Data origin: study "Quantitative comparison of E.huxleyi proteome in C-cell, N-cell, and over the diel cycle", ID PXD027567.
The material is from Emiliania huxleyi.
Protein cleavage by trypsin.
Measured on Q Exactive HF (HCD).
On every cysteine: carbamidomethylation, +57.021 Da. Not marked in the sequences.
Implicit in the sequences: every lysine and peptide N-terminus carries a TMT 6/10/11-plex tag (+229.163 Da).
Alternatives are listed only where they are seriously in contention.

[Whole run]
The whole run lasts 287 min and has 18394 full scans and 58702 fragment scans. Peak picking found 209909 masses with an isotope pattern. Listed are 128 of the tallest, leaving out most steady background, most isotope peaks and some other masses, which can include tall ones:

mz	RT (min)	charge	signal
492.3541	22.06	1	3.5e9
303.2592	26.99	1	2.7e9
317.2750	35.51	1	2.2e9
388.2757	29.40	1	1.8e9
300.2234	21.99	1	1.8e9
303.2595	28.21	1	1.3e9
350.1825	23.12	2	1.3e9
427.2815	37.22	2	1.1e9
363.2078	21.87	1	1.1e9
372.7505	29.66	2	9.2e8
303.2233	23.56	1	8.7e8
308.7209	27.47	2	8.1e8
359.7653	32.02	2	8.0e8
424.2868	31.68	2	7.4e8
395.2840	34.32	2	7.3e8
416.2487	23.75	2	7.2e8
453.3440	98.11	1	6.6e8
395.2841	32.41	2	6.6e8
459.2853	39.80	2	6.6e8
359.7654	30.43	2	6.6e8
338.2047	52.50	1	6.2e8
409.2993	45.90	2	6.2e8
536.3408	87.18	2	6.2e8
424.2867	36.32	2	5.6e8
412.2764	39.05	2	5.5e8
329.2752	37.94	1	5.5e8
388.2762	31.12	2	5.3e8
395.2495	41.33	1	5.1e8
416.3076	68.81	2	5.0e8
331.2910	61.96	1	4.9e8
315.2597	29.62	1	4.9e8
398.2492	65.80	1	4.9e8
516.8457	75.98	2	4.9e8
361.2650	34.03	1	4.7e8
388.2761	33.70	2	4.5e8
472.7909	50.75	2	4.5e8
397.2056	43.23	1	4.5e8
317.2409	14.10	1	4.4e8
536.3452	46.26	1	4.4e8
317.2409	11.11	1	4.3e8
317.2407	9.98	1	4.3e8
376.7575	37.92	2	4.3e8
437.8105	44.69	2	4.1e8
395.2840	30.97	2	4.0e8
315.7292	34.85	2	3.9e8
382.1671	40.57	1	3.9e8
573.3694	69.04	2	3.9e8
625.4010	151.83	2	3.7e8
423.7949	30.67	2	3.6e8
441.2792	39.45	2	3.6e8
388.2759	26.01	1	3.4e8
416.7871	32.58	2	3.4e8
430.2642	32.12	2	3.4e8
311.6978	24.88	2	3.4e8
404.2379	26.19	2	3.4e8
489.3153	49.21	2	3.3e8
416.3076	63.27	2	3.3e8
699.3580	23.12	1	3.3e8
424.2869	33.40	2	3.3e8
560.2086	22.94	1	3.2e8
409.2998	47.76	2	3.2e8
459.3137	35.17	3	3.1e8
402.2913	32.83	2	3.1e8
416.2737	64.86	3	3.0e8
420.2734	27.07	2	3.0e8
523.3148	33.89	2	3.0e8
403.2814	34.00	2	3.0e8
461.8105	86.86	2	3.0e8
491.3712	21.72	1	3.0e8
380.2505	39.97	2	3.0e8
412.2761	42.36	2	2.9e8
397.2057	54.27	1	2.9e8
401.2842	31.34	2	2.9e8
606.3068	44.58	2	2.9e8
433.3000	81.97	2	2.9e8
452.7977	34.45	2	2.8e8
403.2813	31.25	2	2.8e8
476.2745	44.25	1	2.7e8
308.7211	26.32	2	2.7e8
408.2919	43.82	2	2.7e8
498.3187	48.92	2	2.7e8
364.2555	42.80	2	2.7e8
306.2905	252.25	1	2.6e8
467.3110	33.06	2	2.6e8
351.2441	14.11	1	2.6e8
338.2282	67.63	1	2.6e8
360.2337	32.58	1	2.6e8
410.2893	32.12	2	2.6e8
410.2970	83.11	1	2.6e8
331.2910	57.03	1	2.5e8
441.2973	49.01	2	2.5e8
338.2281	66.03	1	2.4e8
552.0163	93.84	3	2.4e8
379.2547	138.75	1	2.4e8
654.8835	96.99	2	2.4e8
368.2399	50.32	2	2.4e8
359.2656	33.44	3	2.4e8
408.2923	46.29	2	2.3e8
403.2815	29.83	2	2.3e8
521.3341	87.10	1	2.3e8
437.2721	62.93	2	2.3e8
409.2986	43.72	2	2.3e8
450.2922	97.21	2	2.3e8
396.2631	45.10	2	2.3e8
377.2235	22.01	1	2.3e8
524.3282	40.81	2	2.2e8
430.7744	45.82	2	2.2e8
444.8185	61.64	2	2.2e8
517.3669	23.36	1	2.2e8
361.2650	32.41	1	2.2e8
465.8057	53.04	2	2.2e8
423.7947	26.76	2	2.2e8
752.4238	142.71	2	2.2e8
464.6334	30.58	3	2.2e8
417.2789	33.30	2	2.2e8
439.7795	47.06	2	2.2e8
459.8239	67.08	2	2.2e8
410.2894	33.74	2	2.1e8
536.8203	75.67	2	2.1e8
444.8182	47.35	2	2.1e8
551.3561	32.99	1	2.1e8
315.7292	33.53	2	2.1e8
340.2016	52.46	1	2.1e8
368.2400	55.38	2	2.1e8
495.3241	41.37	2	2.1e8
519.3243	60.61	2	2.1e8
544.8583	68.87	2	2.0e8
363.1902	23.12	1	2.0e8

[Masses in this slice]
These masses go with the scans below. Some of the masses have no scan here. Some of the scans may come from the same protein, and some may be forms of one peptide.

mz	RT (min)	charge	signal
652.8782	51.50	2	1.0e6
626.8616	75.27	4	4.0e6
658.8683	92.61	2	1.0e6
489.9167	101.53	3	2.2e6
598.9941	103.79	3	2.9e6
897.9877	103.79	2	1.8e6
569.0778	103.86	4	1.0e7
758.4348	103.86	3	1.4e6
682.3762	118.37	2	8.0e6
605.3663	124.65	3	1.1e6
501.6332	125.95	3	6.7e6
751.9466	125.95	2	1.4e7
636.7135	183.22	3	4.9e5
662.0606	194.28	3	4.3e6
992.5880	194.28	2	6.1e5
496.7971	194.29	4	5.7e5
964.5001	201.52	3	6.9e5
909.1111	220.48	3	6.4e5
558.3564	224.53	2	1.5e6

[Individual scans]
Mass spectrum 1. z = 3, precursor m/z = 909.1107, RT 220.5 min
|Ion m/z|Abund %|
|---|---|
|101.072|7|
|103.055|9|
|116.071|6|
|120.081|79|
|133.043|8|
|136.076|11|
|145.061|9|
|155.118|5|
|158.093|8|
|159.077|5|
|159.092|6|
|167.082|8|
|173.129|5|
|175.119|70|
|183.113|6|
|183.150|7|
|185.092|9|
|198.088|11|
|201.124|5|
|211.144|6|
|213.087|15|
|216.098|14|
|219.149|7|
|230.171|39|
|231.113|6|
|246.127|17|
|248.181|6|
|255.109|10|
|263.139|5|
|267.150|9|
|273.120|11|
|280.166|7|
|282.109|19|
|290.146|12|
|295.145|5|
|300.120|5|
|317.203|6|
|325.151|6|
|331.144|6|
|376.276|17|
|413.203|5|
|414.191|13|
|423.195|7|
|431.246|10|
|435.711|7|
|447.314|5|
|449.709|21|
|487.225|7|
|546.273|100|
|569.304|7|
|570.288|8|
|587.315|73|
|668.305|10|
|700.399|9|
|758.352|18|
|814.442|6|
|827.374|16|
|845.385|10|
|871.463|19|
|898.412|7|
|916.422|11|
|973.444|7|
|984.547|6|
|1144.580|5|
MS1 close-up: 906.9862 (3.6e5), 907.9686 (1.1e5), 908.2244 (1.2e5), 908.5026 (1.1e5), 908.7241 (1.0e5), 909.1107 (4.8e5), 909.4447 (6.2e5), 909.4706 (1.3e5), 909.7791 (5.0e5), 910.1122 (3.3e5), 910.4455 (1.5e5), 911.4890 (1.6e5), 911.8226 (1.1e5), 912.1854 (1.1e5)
Call: SNDPDSAGSQFFVCLGNLPSLDR - very high
Assigned peaks: 175.12 [y1], 290.15 [y2], 587.32 [y5], 700.40 [y6], 814.44 [y7], 871.46 [y8], 984.55 [y9], 1144.58 [y10], 317.20 [b1], 431.25 [b2], 546.27 [b3], 758.35 [b5], 845.39 [b6], 916.42 [b7], 973.44 [b8], 158.09 [y1-17], 273.12 [y2-17], 569.30 [y5-18], 570.29 [y5-17], 827.37 [b6-18], 898.41 [b7-18], 145.06 [internal GS], 159.08 [internal SA], 167.08 [internal PS-18], 173.13 [internal SL-28], 183.11 [internal SL-18], 183.15 [internal LP-28], 185.09 [internal PS], 198.09 [internal SQ-18], 201.12 [internal SL], 211.14 [internal LP], 213.09 [internal DP], 216.10 [internal SQ], 267.15 [internal FF-28], 282.11 [internal PDS-18], 295.15 [internal FF], 300.12 [internal PDS], 331.14 [internal CLG], 413.20 [internal PSLD], 101.07 [imm Q], 120.08 [imm F], 133.04 [imm C(cam)], 230.17 [cleaved tag]

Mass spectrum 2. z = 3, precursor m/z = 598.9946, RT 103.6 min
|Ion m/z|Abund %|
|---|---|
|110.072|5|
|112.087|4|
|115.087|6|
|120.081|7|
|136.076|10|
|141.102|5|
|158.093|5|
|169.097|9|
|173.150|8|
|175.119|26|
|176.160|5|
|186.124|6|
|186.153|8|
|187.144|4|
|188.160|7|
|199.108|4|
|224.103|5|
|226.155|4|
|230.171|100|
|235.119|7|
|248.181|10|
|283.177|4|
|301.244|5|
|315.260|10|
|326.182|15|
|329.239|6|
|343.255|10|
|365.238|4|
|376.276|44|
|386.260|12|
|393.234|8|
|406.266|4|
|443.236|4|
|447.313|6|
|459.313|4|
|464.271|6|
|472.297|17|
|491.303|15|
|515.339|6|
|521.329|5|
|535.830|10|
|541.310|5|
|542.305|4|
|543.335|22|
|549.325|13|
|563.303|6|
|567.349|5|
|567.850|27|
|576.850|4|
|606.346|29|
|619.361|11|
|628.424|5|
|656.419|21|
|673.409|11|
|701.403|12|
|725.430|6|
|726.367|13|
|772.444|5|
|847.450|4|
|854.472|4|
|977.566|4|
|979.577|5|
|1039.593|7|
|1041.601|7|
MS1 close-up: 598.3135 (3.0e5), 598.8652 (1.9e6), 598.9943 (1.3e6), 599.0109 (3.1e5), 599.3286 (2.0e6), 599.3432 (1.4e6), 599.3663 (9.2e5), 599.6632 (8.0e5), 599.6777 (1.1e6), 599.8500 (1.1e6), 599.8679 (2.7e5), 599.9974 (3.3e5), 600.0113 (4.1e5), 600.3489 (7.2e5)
Call: VGYGPSGTLDGADK - very high
Assigned peaks: 376.28 [y1], 491.30 [y2], 619.36 [y4], 329.24 [b1], 386.26 [b2], 549.33 [b3], 606.35 [b4], 847.45 [b7], 301.24 [a1], 521.33 [a3], 136.08 [imm Y], 230.17 [cleaved tag]

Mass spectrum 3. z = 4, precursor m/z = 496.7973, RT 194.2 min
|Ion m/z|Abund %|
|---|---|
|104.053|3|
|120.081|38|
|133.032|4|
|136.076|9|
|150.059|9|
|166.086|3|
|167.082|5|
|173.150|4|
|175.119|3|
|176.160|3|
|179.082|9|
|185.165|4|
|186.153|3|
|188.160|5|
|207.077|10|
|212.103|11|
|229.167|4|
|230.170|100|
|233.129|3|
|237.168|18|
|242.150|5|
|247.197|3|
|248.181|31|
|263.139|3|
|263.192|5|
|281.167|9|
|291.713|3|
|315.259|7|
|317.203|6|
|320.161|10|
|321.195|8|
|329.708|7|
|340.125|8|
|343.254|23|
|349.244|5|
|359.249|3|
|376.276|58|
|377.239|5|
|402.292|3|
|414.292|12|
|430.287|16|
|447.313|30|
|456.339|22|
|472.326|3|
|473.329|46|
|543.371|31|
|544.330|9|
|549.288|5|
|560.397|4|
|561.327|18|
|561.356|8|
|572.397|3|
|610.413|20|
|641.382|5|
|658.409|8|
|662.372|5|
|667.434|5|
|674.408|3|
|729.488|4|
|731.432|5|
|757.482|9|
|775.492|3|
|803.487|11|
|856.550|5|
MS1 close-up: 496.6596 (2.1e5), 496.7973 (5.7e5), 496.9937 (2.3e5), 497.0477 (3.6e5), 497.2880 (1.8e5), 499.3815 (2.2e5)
Call: IIPGFVIQGGDPNAK - very high
Assigned peaks: 376.28 [y1], 447.31 [y2], 561.36 [y3], 658.41 [y4], 329.71 [y4^2], 343.25 [b1], 456.34 [b2], 610.41 [b4], 757.48 [b5], 856.55 [b6], 359.25 [y1-17], 430.29 [y2-17], 544.33 [y3-17], 641.38 [y4-17], 321.20 [y4-17^2], 315.26 [a1], 729.49 [a5], 120.08 [imm F], 230.17 [cleaved tag]

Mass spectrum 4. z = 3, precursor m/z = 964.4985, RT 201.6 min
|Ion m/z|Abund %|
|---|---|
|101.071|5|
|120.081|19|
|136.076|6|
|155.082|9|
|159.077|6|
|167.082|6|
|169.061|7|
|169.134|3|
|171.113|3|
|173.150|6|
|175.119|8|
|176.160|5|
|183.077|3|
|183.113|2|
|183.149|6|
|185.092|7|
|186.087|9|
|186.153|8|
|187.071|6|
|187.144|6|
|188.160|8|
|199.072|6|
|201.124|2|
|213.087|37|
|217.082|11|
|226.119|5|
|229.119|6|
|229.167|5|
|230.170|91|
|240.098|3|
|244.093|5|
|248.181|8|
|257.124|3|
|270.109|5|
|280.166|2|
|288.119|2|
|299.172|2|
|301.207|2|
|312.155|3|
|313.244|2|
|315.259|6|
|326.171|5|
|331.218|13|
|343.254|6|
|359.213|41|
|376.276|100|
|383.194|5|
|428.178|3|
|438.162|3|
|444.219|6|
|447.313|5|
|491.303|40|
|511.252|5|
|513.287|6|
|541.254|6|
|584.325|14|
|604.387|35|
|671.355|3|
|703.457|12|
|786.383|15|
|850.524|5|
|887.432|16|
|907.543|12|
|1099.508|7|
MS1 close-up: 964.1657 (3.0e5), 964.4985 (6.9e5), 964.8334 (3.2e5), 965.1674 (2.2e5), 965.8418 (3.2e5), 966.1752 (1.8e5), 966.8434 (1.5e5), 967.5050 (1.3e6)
Call: EPGASDTPDLGQADTIDAGFVLDK via the M+1 peak - very high
Assigned peaks: 376.28 [y1], 491.30 [y2], 604.39 [y3], 703.46 [y4], 850.52 [y5], 907.54 [y6], 359.21 [b1], 513.29 [b3], 584.33 [b4], 671.36 [b5], 786.38 [b6], 887.43 [b7], 1099.51 [b9], 331.22 [a1], 155.08 [internal PG], 159.08 [internal AS], 171.11 [internal LG], 185.09 [internal PD-28], 186.09 [internal GQ], 187.07 [internal AD], 199.07 [internal DT-18], 201.12 [internal DL-28], 213.09 [internal PD], 217.08 [internal DT], 226.12 [internal PGA], 229.12 [internal DL], 244.09 [internal DAG], 257.12 [internal GQA], 270.11 [internal ADT-18], 288.12 [internal ADT], 299.17 [internal LGQ], 326.17 [internal PDL], 383.19 [internal PDLG], 428.18 [internal PGASD], 511.25 [internal PDLGQ], 101.07 [imm Q], 120.08 [imm F], 230.17 [cleaved tag]

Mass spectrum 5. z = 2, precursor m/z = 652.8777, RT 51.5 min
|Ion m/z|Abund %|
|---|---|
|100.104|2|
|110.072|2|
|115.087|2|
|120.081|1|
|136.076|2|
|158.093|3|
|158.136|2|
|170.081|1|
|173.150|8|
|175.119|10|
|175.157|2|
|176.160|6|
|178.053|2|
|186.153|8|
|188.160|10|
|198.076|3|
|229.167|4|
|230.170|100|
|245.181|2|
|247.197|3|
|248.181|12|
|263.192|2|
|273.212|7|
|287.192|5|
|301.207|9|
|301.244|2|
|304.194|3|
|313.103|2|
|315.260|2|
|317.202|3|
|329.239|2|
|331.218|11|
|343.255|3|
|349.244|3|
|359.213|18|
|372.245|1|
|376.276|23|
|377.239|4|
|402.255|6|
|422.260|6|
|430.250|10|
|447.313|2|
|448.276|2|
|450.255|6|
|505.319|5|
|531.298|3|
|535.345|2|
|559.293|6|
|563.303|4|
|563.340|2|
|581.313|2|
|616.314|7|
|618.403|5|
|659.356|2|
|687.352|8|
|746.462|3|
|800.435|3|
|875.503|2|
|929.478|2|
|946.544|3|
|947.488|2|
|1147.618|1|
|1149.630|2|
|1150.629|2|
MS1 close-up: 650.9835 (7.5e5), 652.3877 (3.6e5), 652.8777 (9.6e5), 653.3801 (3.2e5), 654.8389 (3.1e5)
Call: EAEGALEK - very high
Assigned peaks: 376.28 [y1], 505.32 [y2], 618.40 [y3], 746.46 [y5], 875.50 [y6], 946.54 [y7], 359.21 [b1], 430.25 [b2], 559.29 [b3], 616.31 [b4], 687.35 [b5], 800.44 [b6], 929.48 [b7], 331.22 [a1], 402.26 [a2], 531.30 [a3], 659.36 [a5], 230.17 [cleaved tag]

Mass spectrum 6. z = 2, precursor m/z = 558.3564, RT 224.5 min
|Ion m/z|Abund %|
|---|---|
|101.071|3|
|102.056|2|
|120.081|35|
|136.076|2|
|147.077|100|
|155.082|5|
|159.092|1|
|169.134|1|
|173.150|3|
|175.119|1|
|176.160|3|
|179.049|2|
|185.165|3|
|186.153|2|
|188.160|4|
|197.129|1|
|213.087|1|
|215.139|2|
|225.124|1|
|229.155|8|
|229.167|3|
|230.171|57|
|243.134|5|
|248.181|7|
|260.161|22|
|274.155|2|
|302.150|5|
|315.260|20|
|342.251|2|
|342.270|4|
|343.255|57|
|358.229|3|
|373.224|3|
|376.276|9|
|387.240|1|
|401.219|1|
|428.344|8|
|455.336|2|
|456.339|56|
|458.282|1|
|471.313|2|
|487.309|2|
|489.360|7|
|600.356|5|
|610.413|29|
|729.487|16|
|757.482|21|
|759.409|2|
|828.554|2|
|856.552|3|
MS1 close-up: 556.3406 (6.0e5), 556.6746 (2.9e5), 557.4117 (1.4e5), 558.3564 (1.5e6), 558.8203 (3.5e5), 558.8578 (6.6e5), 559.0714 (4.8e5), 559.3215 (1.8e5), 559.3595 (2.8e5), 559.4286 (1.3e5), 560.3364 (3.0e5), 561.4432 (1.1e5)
Relative to scan 3, this peptide measures about 868.46 Da lighter. Recurring here: scan 3's b1, b2, b4, b5 and b6.
Call: IIPGFVIQ - very high
Assigned peaks: 147.08 [y1], 260.16 [y2], 343.26 [b1], 456.34 [b2], 610.41 [b4], 757.48 [b5], 856.55 [b6], 243.13 [y2-17], 315.26 [a1], 428.34 [a2], 729.49 [a5], 828.55 [a6], 155.08 [internal PG], 302.15 [internal PGF], 401.22 [internal PGFV], 101.07 [imm Q], 120.08 [imm F], 230.17 [cleaved tag]

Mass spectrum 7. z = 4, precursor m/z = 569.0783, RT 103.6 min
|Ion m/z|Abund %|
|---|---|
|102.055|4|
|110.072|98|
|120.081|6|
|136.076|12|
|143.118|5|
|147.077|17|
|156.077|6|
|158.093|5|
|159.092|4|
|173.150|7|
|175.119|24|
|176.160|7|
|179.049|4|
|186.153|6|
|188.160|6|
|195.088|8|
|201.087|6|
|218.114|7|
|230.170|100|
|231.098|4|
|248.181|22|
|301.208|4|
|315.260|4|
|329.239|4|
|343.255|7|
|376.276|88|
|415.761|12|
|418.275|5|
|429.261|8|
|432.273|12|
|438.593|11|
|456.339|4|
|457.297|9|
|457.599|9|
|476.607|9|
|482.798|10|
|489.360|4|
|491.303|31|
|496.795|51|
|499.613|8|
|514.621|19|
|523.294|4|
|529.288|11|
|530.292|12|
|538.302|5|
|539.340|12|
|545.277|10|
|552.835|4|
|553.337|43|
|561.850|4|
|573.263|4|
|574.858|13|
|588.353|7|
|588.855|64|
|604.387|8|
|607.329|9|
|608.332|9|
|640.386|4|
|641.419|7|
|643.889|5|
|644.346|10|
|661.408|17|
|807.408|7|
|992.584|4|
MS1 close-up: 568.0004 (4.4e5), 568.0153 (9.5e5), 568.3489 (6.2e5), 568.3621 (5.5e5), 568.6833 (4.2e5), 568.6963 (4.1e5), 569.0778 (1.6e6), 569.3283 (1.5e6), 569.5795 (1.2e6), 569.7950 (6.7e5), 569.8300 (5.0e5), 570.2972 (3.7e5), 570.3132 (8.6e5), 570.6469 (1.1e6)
Call: FKEELAHGGNAGLDK - very high
Assigned peaks: 376.28 [y1], 491.30 [y2], 604.39 [y3], 661.41 [y4], 432.27 [b3^2], 992.58 [b4], 496.80 [b4^2], 553.34 [b5^2], 588.86 [b6^2], 438.59 [b7^3], 457.60 [b8^3], 476.61 [b9^3], 514.62 [b10^3], 538.30 [b11^3], 195.09 [internal HG], 102.06 [imm E], 110.07 [imm H], 120.08 [imm F], 230.17 [cleaved tag]

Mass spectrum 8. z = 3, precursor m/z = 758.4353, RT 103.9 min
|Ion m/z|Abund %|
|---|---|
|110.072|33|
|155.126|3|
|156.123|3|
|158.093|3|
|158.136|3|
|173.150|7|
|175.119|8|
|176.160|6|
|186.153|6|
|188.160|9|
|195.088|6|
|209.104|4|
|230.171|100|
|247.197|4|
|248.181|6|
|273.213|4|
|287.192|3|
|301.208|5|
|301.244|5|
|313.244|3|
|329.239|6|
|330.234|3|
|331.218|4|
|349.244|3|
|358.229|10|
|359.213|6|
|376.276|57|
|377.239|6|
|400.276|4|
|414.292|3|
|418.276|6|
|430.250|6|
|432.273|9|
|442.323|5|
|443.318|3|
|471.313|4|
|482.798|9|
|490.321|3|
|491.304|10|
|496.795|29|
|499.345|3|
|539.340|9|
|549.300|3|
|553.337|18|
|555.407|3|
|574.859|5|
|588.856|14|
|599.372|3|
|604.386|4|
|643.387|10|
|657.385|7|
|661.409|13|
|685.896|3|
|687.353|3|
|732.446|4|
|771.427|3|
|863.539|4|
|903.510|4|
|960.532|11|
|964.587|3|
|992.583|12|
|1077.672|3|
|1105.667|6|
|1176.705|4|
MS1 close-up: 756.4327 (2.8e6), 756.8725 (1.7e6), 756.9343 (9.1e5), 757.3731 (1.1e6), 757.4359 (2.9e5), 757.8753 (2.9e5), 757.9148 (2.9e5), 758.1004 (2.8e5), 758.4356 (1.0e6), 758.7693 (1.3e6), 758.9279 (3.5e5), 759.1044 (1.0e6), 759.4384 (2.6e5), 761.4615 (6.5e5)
The same neutral mass as scan 7, at another charge and at about the same time. Shared peaks include that scan's b4, b4^2, b5^2, b6^2, y1, y2, y3 and y4.
Call: FKEELAHGGNAGLDK - very high
Assigned peaks: 376.28 [y1], 491.30 [y2], 604.39 [y3], 661.41 [y4], 732.45 [y5], 903.51 [y7], 960.53 [y8], 549.30 [y9^2], 377.24 [b1], 863.54 [b3], 432.27 [b3^2], 992.58 [b4], 496.80 [b4^2], 1105.67 [b5], 553.34 [b5^2], 1176.71 [b6], 588.86 [b6^2], 657.39 [b7^2], 685.90 [b8^2], 771.43 [b10^2], 349.24 [a1], 964.59 [a4], 1077.67 [a5], 195.09 [internal HG], 209.10 [internal AH], 110.07 [imm H], 230.17 [cleaved tag]

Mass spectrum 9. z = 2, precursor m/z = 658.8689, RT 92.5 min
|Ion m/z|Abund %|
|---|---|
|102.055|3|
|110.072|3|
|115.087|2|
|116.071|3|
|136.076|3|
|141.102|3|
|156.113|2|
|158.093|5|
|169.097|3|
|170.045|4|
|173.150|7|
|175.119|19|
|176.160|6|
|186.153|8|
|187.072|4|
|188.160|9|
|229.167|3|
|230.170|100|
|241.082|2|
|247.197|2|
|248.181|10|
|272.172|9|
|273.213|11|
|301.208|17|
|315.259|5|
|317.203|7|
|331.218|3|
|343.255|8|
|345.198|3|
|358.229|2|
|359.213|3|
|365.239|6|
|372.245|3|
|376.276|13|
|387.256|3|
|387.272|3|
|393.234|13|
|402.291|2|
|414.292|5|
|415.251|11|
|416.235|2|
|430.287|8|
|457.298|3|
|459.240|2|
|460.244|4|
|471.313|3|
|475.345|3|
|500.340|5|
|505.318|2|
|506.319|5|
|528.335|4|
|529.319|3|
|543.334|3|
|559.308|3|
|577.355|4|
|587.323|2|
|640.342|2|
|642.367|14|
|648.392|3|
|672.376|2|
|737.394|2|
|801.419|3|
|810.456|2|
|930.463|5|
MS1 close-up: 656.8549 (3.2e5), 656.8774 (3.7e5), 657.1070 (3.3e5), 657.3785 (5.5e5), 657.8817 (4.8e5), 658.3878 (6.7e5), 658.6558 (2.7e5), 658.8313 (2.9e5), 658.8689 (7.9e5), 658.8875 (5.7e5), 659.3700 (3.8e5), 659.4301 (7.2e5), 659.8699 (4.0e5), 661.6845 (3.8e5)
Call: AIEEEEVLR - very high
Assigned peaks: 175.12 [y1], 387.27 [y3], 301.21 [b1], 414.29 [b2], 543.33 [b3], 672.38 [b4], 801.42 [b5], 930.46 [b6], 158.09 [y1-17], 273.21 [a1], 102.06 [imm E], 230.17 [cleaved tag]

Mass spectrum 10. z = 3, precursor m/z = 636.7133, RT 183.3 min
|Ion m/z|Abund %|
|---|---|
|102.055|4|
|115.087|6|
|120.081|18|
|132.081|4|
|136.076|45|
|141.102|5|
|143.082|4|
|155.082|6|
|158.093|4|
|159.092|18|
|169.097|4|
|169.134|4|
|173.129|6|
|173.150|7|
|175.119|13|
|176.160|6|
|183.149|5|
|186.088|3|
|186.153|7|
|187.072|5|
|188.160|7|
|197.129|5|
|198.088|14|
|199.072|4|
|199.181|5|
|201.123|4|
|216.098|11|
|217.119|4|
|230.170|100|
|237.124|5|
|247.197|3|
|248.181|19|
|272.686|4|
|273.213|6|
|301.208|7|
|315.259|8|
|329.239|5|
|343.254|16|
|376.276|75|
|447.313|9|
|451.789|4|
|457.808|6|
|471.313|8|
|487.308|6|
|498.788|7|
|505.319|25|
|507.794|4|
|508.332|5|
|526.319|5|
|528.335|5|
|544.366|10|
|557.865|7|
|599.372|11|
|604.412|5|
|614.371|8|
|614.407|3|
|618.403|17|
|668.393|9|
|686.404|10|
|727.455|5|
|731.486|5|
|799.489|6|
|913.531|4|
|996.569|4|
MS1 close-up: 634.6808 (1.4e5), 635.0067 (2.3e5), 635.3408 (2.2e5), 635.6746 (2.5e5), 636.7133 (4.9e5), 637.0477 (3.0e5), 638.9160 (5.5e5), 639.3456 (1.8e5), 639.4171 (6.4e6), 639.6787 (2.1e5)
Call: IQGASLNTYLLEK - very high
Assigned peaks: 376.28 [y1], 505.32 [y2], 618.40 [y3], 731.49 [y4], 343.25 [b1], 471.31 [b2], 528.34 [b3], 599.37 [b4], 686.40 [b5], 799.49 [b6], 913.53 [b7], 487.31 [y2-18], 668.39 [b5-18], 996.57 [b8-18], 315.26 [a1], 198.09 [internal GAS-18], 216.10 [internal GAS], 102.06 [imm E], 136.08 [imm Y], 230.17 [cleaved tag]

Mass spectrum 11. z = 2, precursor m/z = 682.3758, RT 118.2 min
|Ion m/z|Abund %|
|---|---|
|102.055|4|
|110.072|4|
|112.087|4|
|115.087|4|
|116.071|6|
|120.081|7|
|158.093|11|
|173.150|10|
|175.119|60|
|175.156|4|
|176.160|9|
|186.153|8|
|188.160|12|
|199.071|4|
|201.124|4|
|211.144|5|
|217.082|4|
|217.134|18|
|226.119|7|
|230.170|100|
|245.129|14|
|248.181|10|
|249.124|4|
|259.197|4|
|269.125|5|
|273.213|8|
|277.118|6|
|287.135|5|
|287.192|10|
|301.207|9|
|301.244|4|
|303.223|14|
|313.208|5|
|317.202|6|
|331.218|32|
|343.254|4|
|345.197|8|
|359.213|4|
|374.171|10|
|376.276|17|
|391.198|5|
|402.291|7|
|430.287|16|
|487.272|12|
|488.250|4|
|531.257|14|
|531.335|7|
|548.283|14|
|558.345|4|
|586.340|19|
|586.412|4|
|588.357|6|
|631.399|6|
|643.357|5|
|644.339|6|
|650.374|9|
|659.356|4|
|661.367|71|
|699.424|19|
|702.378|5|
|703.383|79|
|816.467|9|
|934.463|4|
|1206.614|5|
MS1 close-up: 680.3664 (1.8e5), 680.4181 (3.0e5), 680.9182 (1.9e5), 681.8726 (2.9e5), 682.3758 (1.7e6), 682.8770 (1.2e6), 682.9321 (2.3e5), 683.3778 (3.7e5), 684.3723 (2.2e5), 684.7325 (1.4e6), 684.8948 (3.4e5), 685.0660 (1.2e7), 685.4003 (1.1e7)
Call: TVTGDIPFER - very high
Assigned peaks: 175.12 [y1], 548.28 [y4], 661.37 [y5], 934.46 [y8], 331.22 [b1], 430.29 [b2], 531.34 [b3], 588.36 [b4], 703.38 [b5], 816.47 [b6], 158.09 [y1-17], 287.14 [y2-17], 531.26 [y4-17], 643.36 [y5-18], 644.34 [y5-17], 303.22 [a1], 402.29 [a2], 201.12 [internal VT], 211.14 [internal IP], 217.13 [internal PF-28], 245.13 [internal PF], 249.12 [internal FE-28], 277.12 [internal FE], 374.17 [internal PFE], 102.06 [imm E], 112.09 [imm R-17], 120.08 [imm F], 230.17 [cleaved tag]

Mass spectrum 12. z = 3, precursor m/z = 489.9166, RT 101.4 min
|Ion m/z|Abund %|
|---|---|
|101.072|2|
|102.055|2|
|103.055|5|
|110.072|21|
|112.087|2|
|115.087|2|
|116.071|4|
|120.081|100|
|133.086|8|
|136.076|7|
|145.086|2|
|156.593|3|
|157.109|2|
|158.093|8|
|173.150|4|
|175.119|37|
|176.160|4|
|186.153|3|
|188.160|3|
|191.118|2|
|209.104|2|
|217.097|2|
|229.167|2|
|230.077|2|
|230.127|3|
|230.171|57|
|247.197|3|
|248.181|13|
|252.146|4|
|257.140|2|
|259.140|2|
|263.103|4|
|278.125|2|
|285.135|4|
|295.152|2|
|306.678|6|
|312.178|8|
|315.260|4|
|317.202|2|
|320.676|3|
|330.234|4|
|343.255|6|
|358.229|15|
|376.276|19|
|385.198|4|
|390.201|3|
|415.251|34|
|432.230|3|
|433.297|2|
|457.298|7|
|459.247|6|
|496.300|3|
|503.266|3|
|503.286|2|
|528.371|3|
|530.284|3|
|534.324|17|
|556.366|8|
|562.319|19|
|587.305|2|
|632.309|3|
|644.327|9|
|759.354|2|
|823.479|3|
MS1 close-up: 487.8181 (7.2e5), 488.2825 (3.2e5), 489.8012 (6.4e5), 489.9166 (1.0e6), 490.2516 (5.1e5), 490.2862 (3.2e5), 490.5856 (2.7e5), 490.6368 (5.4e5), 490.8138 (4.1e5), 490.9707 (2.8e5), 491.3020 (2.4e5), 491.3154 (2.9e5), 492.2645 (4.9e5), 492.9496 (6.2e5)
Call: QGFFDGGAFHR - very high
Assigned peaks: 175.12 [y1], 312.18 [y2], 156.59 [y2^2], 459.25 [y3], 230.13 [y3^2], 530.28 [y4], 587.31 [y5], 644.33 [y6], 759.35 [y7], 358.23 [b1], 415.25 [b2], 562.32 [b3], 157.11 [y1-18], 158.09 [y1-17], 295.15 [y2-17], 330.23 [a1], 534.32 [a3], 230.08 [internal DGG], 257.14 [internal FH-28], 263.10 [internal FD], 285.14 [internal FH], 101.07 [imm Q], 110.07 [imm H], 112.09 [imm R-17], 120.08 [imm F], 230.17 [cleaved tag]

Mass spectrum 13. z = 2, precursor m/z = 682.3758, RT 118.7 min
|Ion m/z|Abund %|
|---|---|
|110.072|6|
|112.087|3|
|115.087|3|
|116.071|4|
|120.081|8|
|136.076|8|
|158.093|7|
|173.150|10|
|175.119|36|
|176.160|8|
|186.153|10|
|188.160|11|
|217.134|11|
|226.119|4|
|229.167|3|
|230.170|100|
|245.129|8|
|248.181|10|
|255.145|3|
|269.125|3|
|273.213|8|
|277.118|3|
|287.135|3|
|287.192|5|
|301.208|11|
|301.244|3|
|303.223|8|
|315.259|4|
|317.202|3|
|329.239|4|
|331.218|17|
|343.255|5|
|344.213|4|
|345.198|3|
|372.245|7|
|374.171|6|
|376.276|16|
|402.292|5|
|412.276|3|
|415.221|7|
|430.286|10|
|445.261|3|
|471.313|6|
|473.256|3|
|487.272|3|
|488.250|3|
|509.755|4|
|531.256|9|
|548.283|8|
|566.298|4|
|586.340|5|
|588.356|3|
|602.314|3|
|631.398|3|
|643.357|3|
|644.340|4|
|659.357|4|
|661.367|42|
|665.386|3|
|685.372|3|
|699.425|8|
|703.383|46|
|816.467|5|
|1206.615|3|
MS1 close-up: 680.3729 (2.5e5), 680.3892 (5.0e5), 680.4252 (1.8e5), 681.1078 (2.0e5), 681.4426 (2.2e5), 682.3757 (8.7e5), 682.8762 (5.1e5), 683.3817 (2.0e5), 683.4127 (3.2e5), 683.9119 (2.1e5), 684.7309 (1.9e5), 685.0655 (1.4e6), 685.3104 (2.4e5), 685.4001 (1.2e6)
The same precursor as scan 11. Recurring here: scan 11's b1, b2, b4, b5, b6, y1, y4 and y5.
Call: TVTGDIPFER - very high
Assigned peaks: 175.12 [y1], 548.28 [y4], 661.37 [y5], 331.22 [b1], 430.29 [b2], 588.36 [b4], 703.38 [b5], 816.47 [b6], 158.09 [y1-17], 287.14 [y2-17], 531.26 [y4-17], 643.36 [y5-18], 644.34 [y5-17], 412.28 [b2-18], 685.37 [b5-18], 303.22 [a1], 402.29 [a2], 374.17 [internal PFE], 112.09 [imm R-17], 120.08 [imm F], 230.17 [cleaved tag]

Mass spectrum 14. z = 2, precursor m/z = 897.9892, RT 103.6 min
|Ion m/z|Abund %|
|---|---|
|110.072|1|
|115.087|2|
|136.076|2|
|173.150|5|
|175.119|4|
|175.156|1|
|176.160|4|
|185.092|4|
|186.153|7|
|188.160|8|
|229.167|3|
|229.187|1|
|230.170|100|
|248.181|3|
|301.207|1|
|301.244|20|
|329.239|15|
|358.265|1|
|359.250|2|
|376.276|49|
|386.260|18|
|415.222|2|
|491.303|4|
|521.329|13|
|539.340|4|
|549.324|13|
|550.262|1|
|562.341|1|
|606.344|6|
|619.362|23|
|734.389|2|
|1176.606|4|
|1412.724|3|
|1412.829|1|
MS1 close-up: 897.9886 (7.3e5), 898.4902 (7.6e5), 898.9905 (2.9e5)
Same neutral mass as scan 2, at another charge and at about the same time. The peaks in common include that scan's b1, b2, b3, b4, y1, y2 and y4.
Call: VGYGPSGTLDGADK - very high
Assigned peaks: 376.28 [y1], 491.30 [y2], 562.34 [y3], 619.36 [y4], 734.39 [y5], 329.24 [b1], 386.26 [b2], 549.32 [b3], 606.34 [b4], 1176.61 [b10], 359.25 [y1-17], 301.24 [a1], 358.27 [a2], 521.33 [a3], 185.09 [internal PS], 136.08 [imm Y], 230.17 [cleaved tag]

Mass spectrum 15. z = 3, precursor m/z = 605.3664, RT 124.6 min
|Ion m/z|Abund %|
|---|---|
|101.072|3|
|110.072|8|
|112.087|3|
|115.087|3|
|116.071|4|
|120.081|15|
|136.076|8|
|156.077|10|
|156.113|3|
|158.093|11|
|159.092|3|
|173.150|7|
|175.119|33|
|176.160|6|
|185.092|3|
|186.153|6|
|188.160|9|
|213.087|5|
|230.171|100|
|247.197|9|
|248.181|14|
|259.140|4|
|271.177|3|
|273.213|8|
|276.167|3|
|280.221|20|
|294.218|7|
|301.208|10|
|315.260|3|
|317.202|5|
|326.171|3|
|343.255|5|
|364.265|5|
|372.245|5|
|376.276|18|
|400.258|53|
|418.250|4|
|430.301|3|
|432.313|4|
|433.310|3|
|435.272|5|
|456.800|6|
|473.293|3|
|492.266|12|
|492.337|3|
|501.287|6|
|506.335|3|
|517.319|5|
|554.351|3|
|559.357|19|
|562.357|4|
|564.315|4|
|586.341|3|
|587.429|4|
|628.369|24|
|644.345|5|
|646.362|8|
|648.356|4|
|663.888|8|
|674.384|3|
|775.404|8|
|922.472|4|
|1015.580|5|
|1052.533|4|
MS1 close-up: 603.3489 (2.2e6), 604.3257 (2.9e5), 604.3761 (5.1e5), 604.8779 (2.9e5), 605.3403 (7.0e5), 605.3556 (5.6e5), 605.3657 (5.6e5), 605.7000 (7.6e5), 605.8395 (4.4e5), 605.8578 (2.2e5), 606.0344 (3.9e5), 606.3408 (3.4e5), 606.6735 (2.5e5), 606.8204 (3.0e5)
Call: KPDLVEDAVITR - very high
Assigned peaks: 175.12 [y1], 276.17 [y2], 559.36 [y5], 674.38 [y6], 1015.58 [y9], 587.43 [b1], 294.22 [b1^2], 400.26 [b3^2], 456.80 [b4^2], 506.34 [b5^2], 628.37 [b7^2], 663.89 [b8^2], 158.09 [y1-17], 259.14 [y2-17], 271.18 [y5-18^2], 326.17 [internal PDL], 112.09 [imm R-17], 230.17 [cleaved tag]

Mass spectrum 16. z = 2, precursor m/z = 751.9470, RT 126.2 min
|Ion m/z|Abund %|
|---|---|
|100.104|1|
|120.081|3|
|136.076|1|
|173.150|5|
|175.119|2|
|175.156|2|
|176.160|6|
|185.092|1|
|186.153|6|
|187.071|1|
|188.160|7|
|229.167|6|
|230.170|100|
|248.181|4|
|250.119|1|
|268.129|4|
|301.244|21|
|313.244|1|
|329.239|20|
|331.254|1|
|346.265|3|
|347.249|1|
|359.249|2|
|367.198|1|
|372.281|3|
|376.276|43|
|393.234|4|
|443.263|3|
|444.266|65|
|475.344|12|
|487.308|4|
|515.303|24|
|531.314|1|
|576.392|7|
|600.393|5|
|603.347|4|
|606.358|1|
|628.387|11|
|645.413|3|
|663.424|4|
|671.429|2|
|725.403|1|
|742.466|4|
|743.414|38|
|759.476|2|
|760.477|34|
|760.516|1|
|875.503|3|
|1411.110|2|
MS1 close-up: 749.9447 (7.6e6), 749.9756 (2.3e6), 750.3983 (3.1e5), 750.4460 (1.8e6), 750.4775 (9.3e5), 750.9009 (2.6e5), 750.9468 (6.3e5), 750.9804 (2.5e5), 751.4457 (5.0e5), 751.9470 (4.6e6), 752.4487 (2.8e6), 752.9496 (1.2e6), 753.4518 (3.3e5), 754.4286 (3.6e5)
Call: VDALDPSTVK - very high
Assigned peaks: 376.28 [y1], 475.34 [y2], 576.39 [y3], 663.42 [y4], 760.48 [y5], 875.50 [y6], 329.24 [b1], 444.27 [b2], 515.30 [b3], 628.39 [b4], 743.41 [b5], 359.25 [y1-17], 645.41 [y4-18], 742.47 [y5-18], 725.40 [b5-18], 301.24 [a1], 487.31 [a3], 600.39 [a4], 185.09 [internal PS], 187.07 [internal DA], 230.17 [cleaved tag]

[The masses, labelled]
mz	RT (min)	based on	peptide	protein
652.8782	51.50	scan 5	EAEGALEK	Myosin motor domain-containing protein (R1BSE1)
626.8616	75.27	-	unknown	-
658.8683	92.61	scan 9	AIEEEEVLR	Myosin motor domain-containing protein (R1BSE1)
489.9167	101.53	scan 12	QGFFDGGAFHR	Peptidyl-prolyl cis-trans isomerase (R1FDT9)
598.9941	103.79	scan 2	VGYGPSGTLDGADK	Peptidyl-prolyl cis-trans isomerase (R1FDT9)
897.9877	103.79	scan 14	VGYGPSGTLDGADK	Peptidyl-prolyl cis-trans isomerase (R1FDT9)
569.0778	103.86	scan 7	FKEELAHGGNAGLDK	Cytochrome c peroxidase, mitochondrial (A0A7S3RE64)
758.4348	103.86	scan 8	FKEELAHGGNAGLDK	Cytochrome c peroxidase, mitochondrial (A0A7S3RE64)
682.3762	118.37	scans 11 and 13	TVTGDIPFER	Peptidyl-prolyl cis-trans isomerase (R1FDT9)
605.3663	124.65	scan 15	KPDLVEDAVITR	Myosin motor domain-containing protein (R1BSE1)
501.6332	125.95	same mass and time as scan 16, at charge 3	VDALDPSTVK	Cytochrome c peroxidase, mitochondrial (A0A7S3RE64)
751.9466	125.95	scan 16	VDALDPSTVK	Cytochrome c peroxidase, mitochondrial (A0A7S3RE64)
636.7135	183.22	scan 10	IQGASLNTYLLEK	Myosin motor domain-containing protein (R1BSE1)
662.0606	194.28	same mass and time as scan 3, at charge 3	IIPGFVIQGGDPNAK	Peptidyl-prolyl cis-trans isomerase (R1FDT9)
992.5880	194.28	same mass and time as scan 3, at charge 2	IIPGFVIQGGDPNAK	Peptidyl-prolyl cis-trans isomerase (R1FDT9)
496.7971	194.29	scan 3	IIPGFVIQGGDPNAK	Peptidyl-prolyl cis-trans isomerase (R1FDT9)
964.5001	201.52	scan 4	EPGASDTPDLGQADTIDAGFVLDK via the M+1 peak	Myosin motor domain-containing protein (R1BSE1)
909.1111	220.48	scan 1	SNDPDSAGSQFFVCLGNLPSLDR	Peptidyl-prolyl cis-trans isomerase (R1FDT9)
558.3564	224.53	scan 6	IIPGFVIQ	Peptidyl-prolyl cis-trans isomerase (R1FDT9)

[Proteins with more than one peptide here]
- Scans 1, 2, 3, 6, 11, 12, 13 and 14: 6 peptides of Peptidyl-prolyl cis-trans isomerase (EMIHUDRAFT_363813, R1FDT9). These scans cover residues 66-105, 139-161 and 184-193 of its 202 residues.
- Scans 4, 5, 9, 10 and 15: 5 peptides of Myosin motor domain-containing protein (EMIHUDRAFT_437298, R1BSE1). These scans cover residues 9-32, 176-188, 603-614, 792-799 and 934-942 of its 1380 residues.
- Scans 7, 8 and 16: 2 peptides of Cytochrome c peroxidase, mitochondrial (EHUX00137_LOCUS896, A0A7S3RE64). These scans cover residues 12-26 and 70-79 of its 231 residues.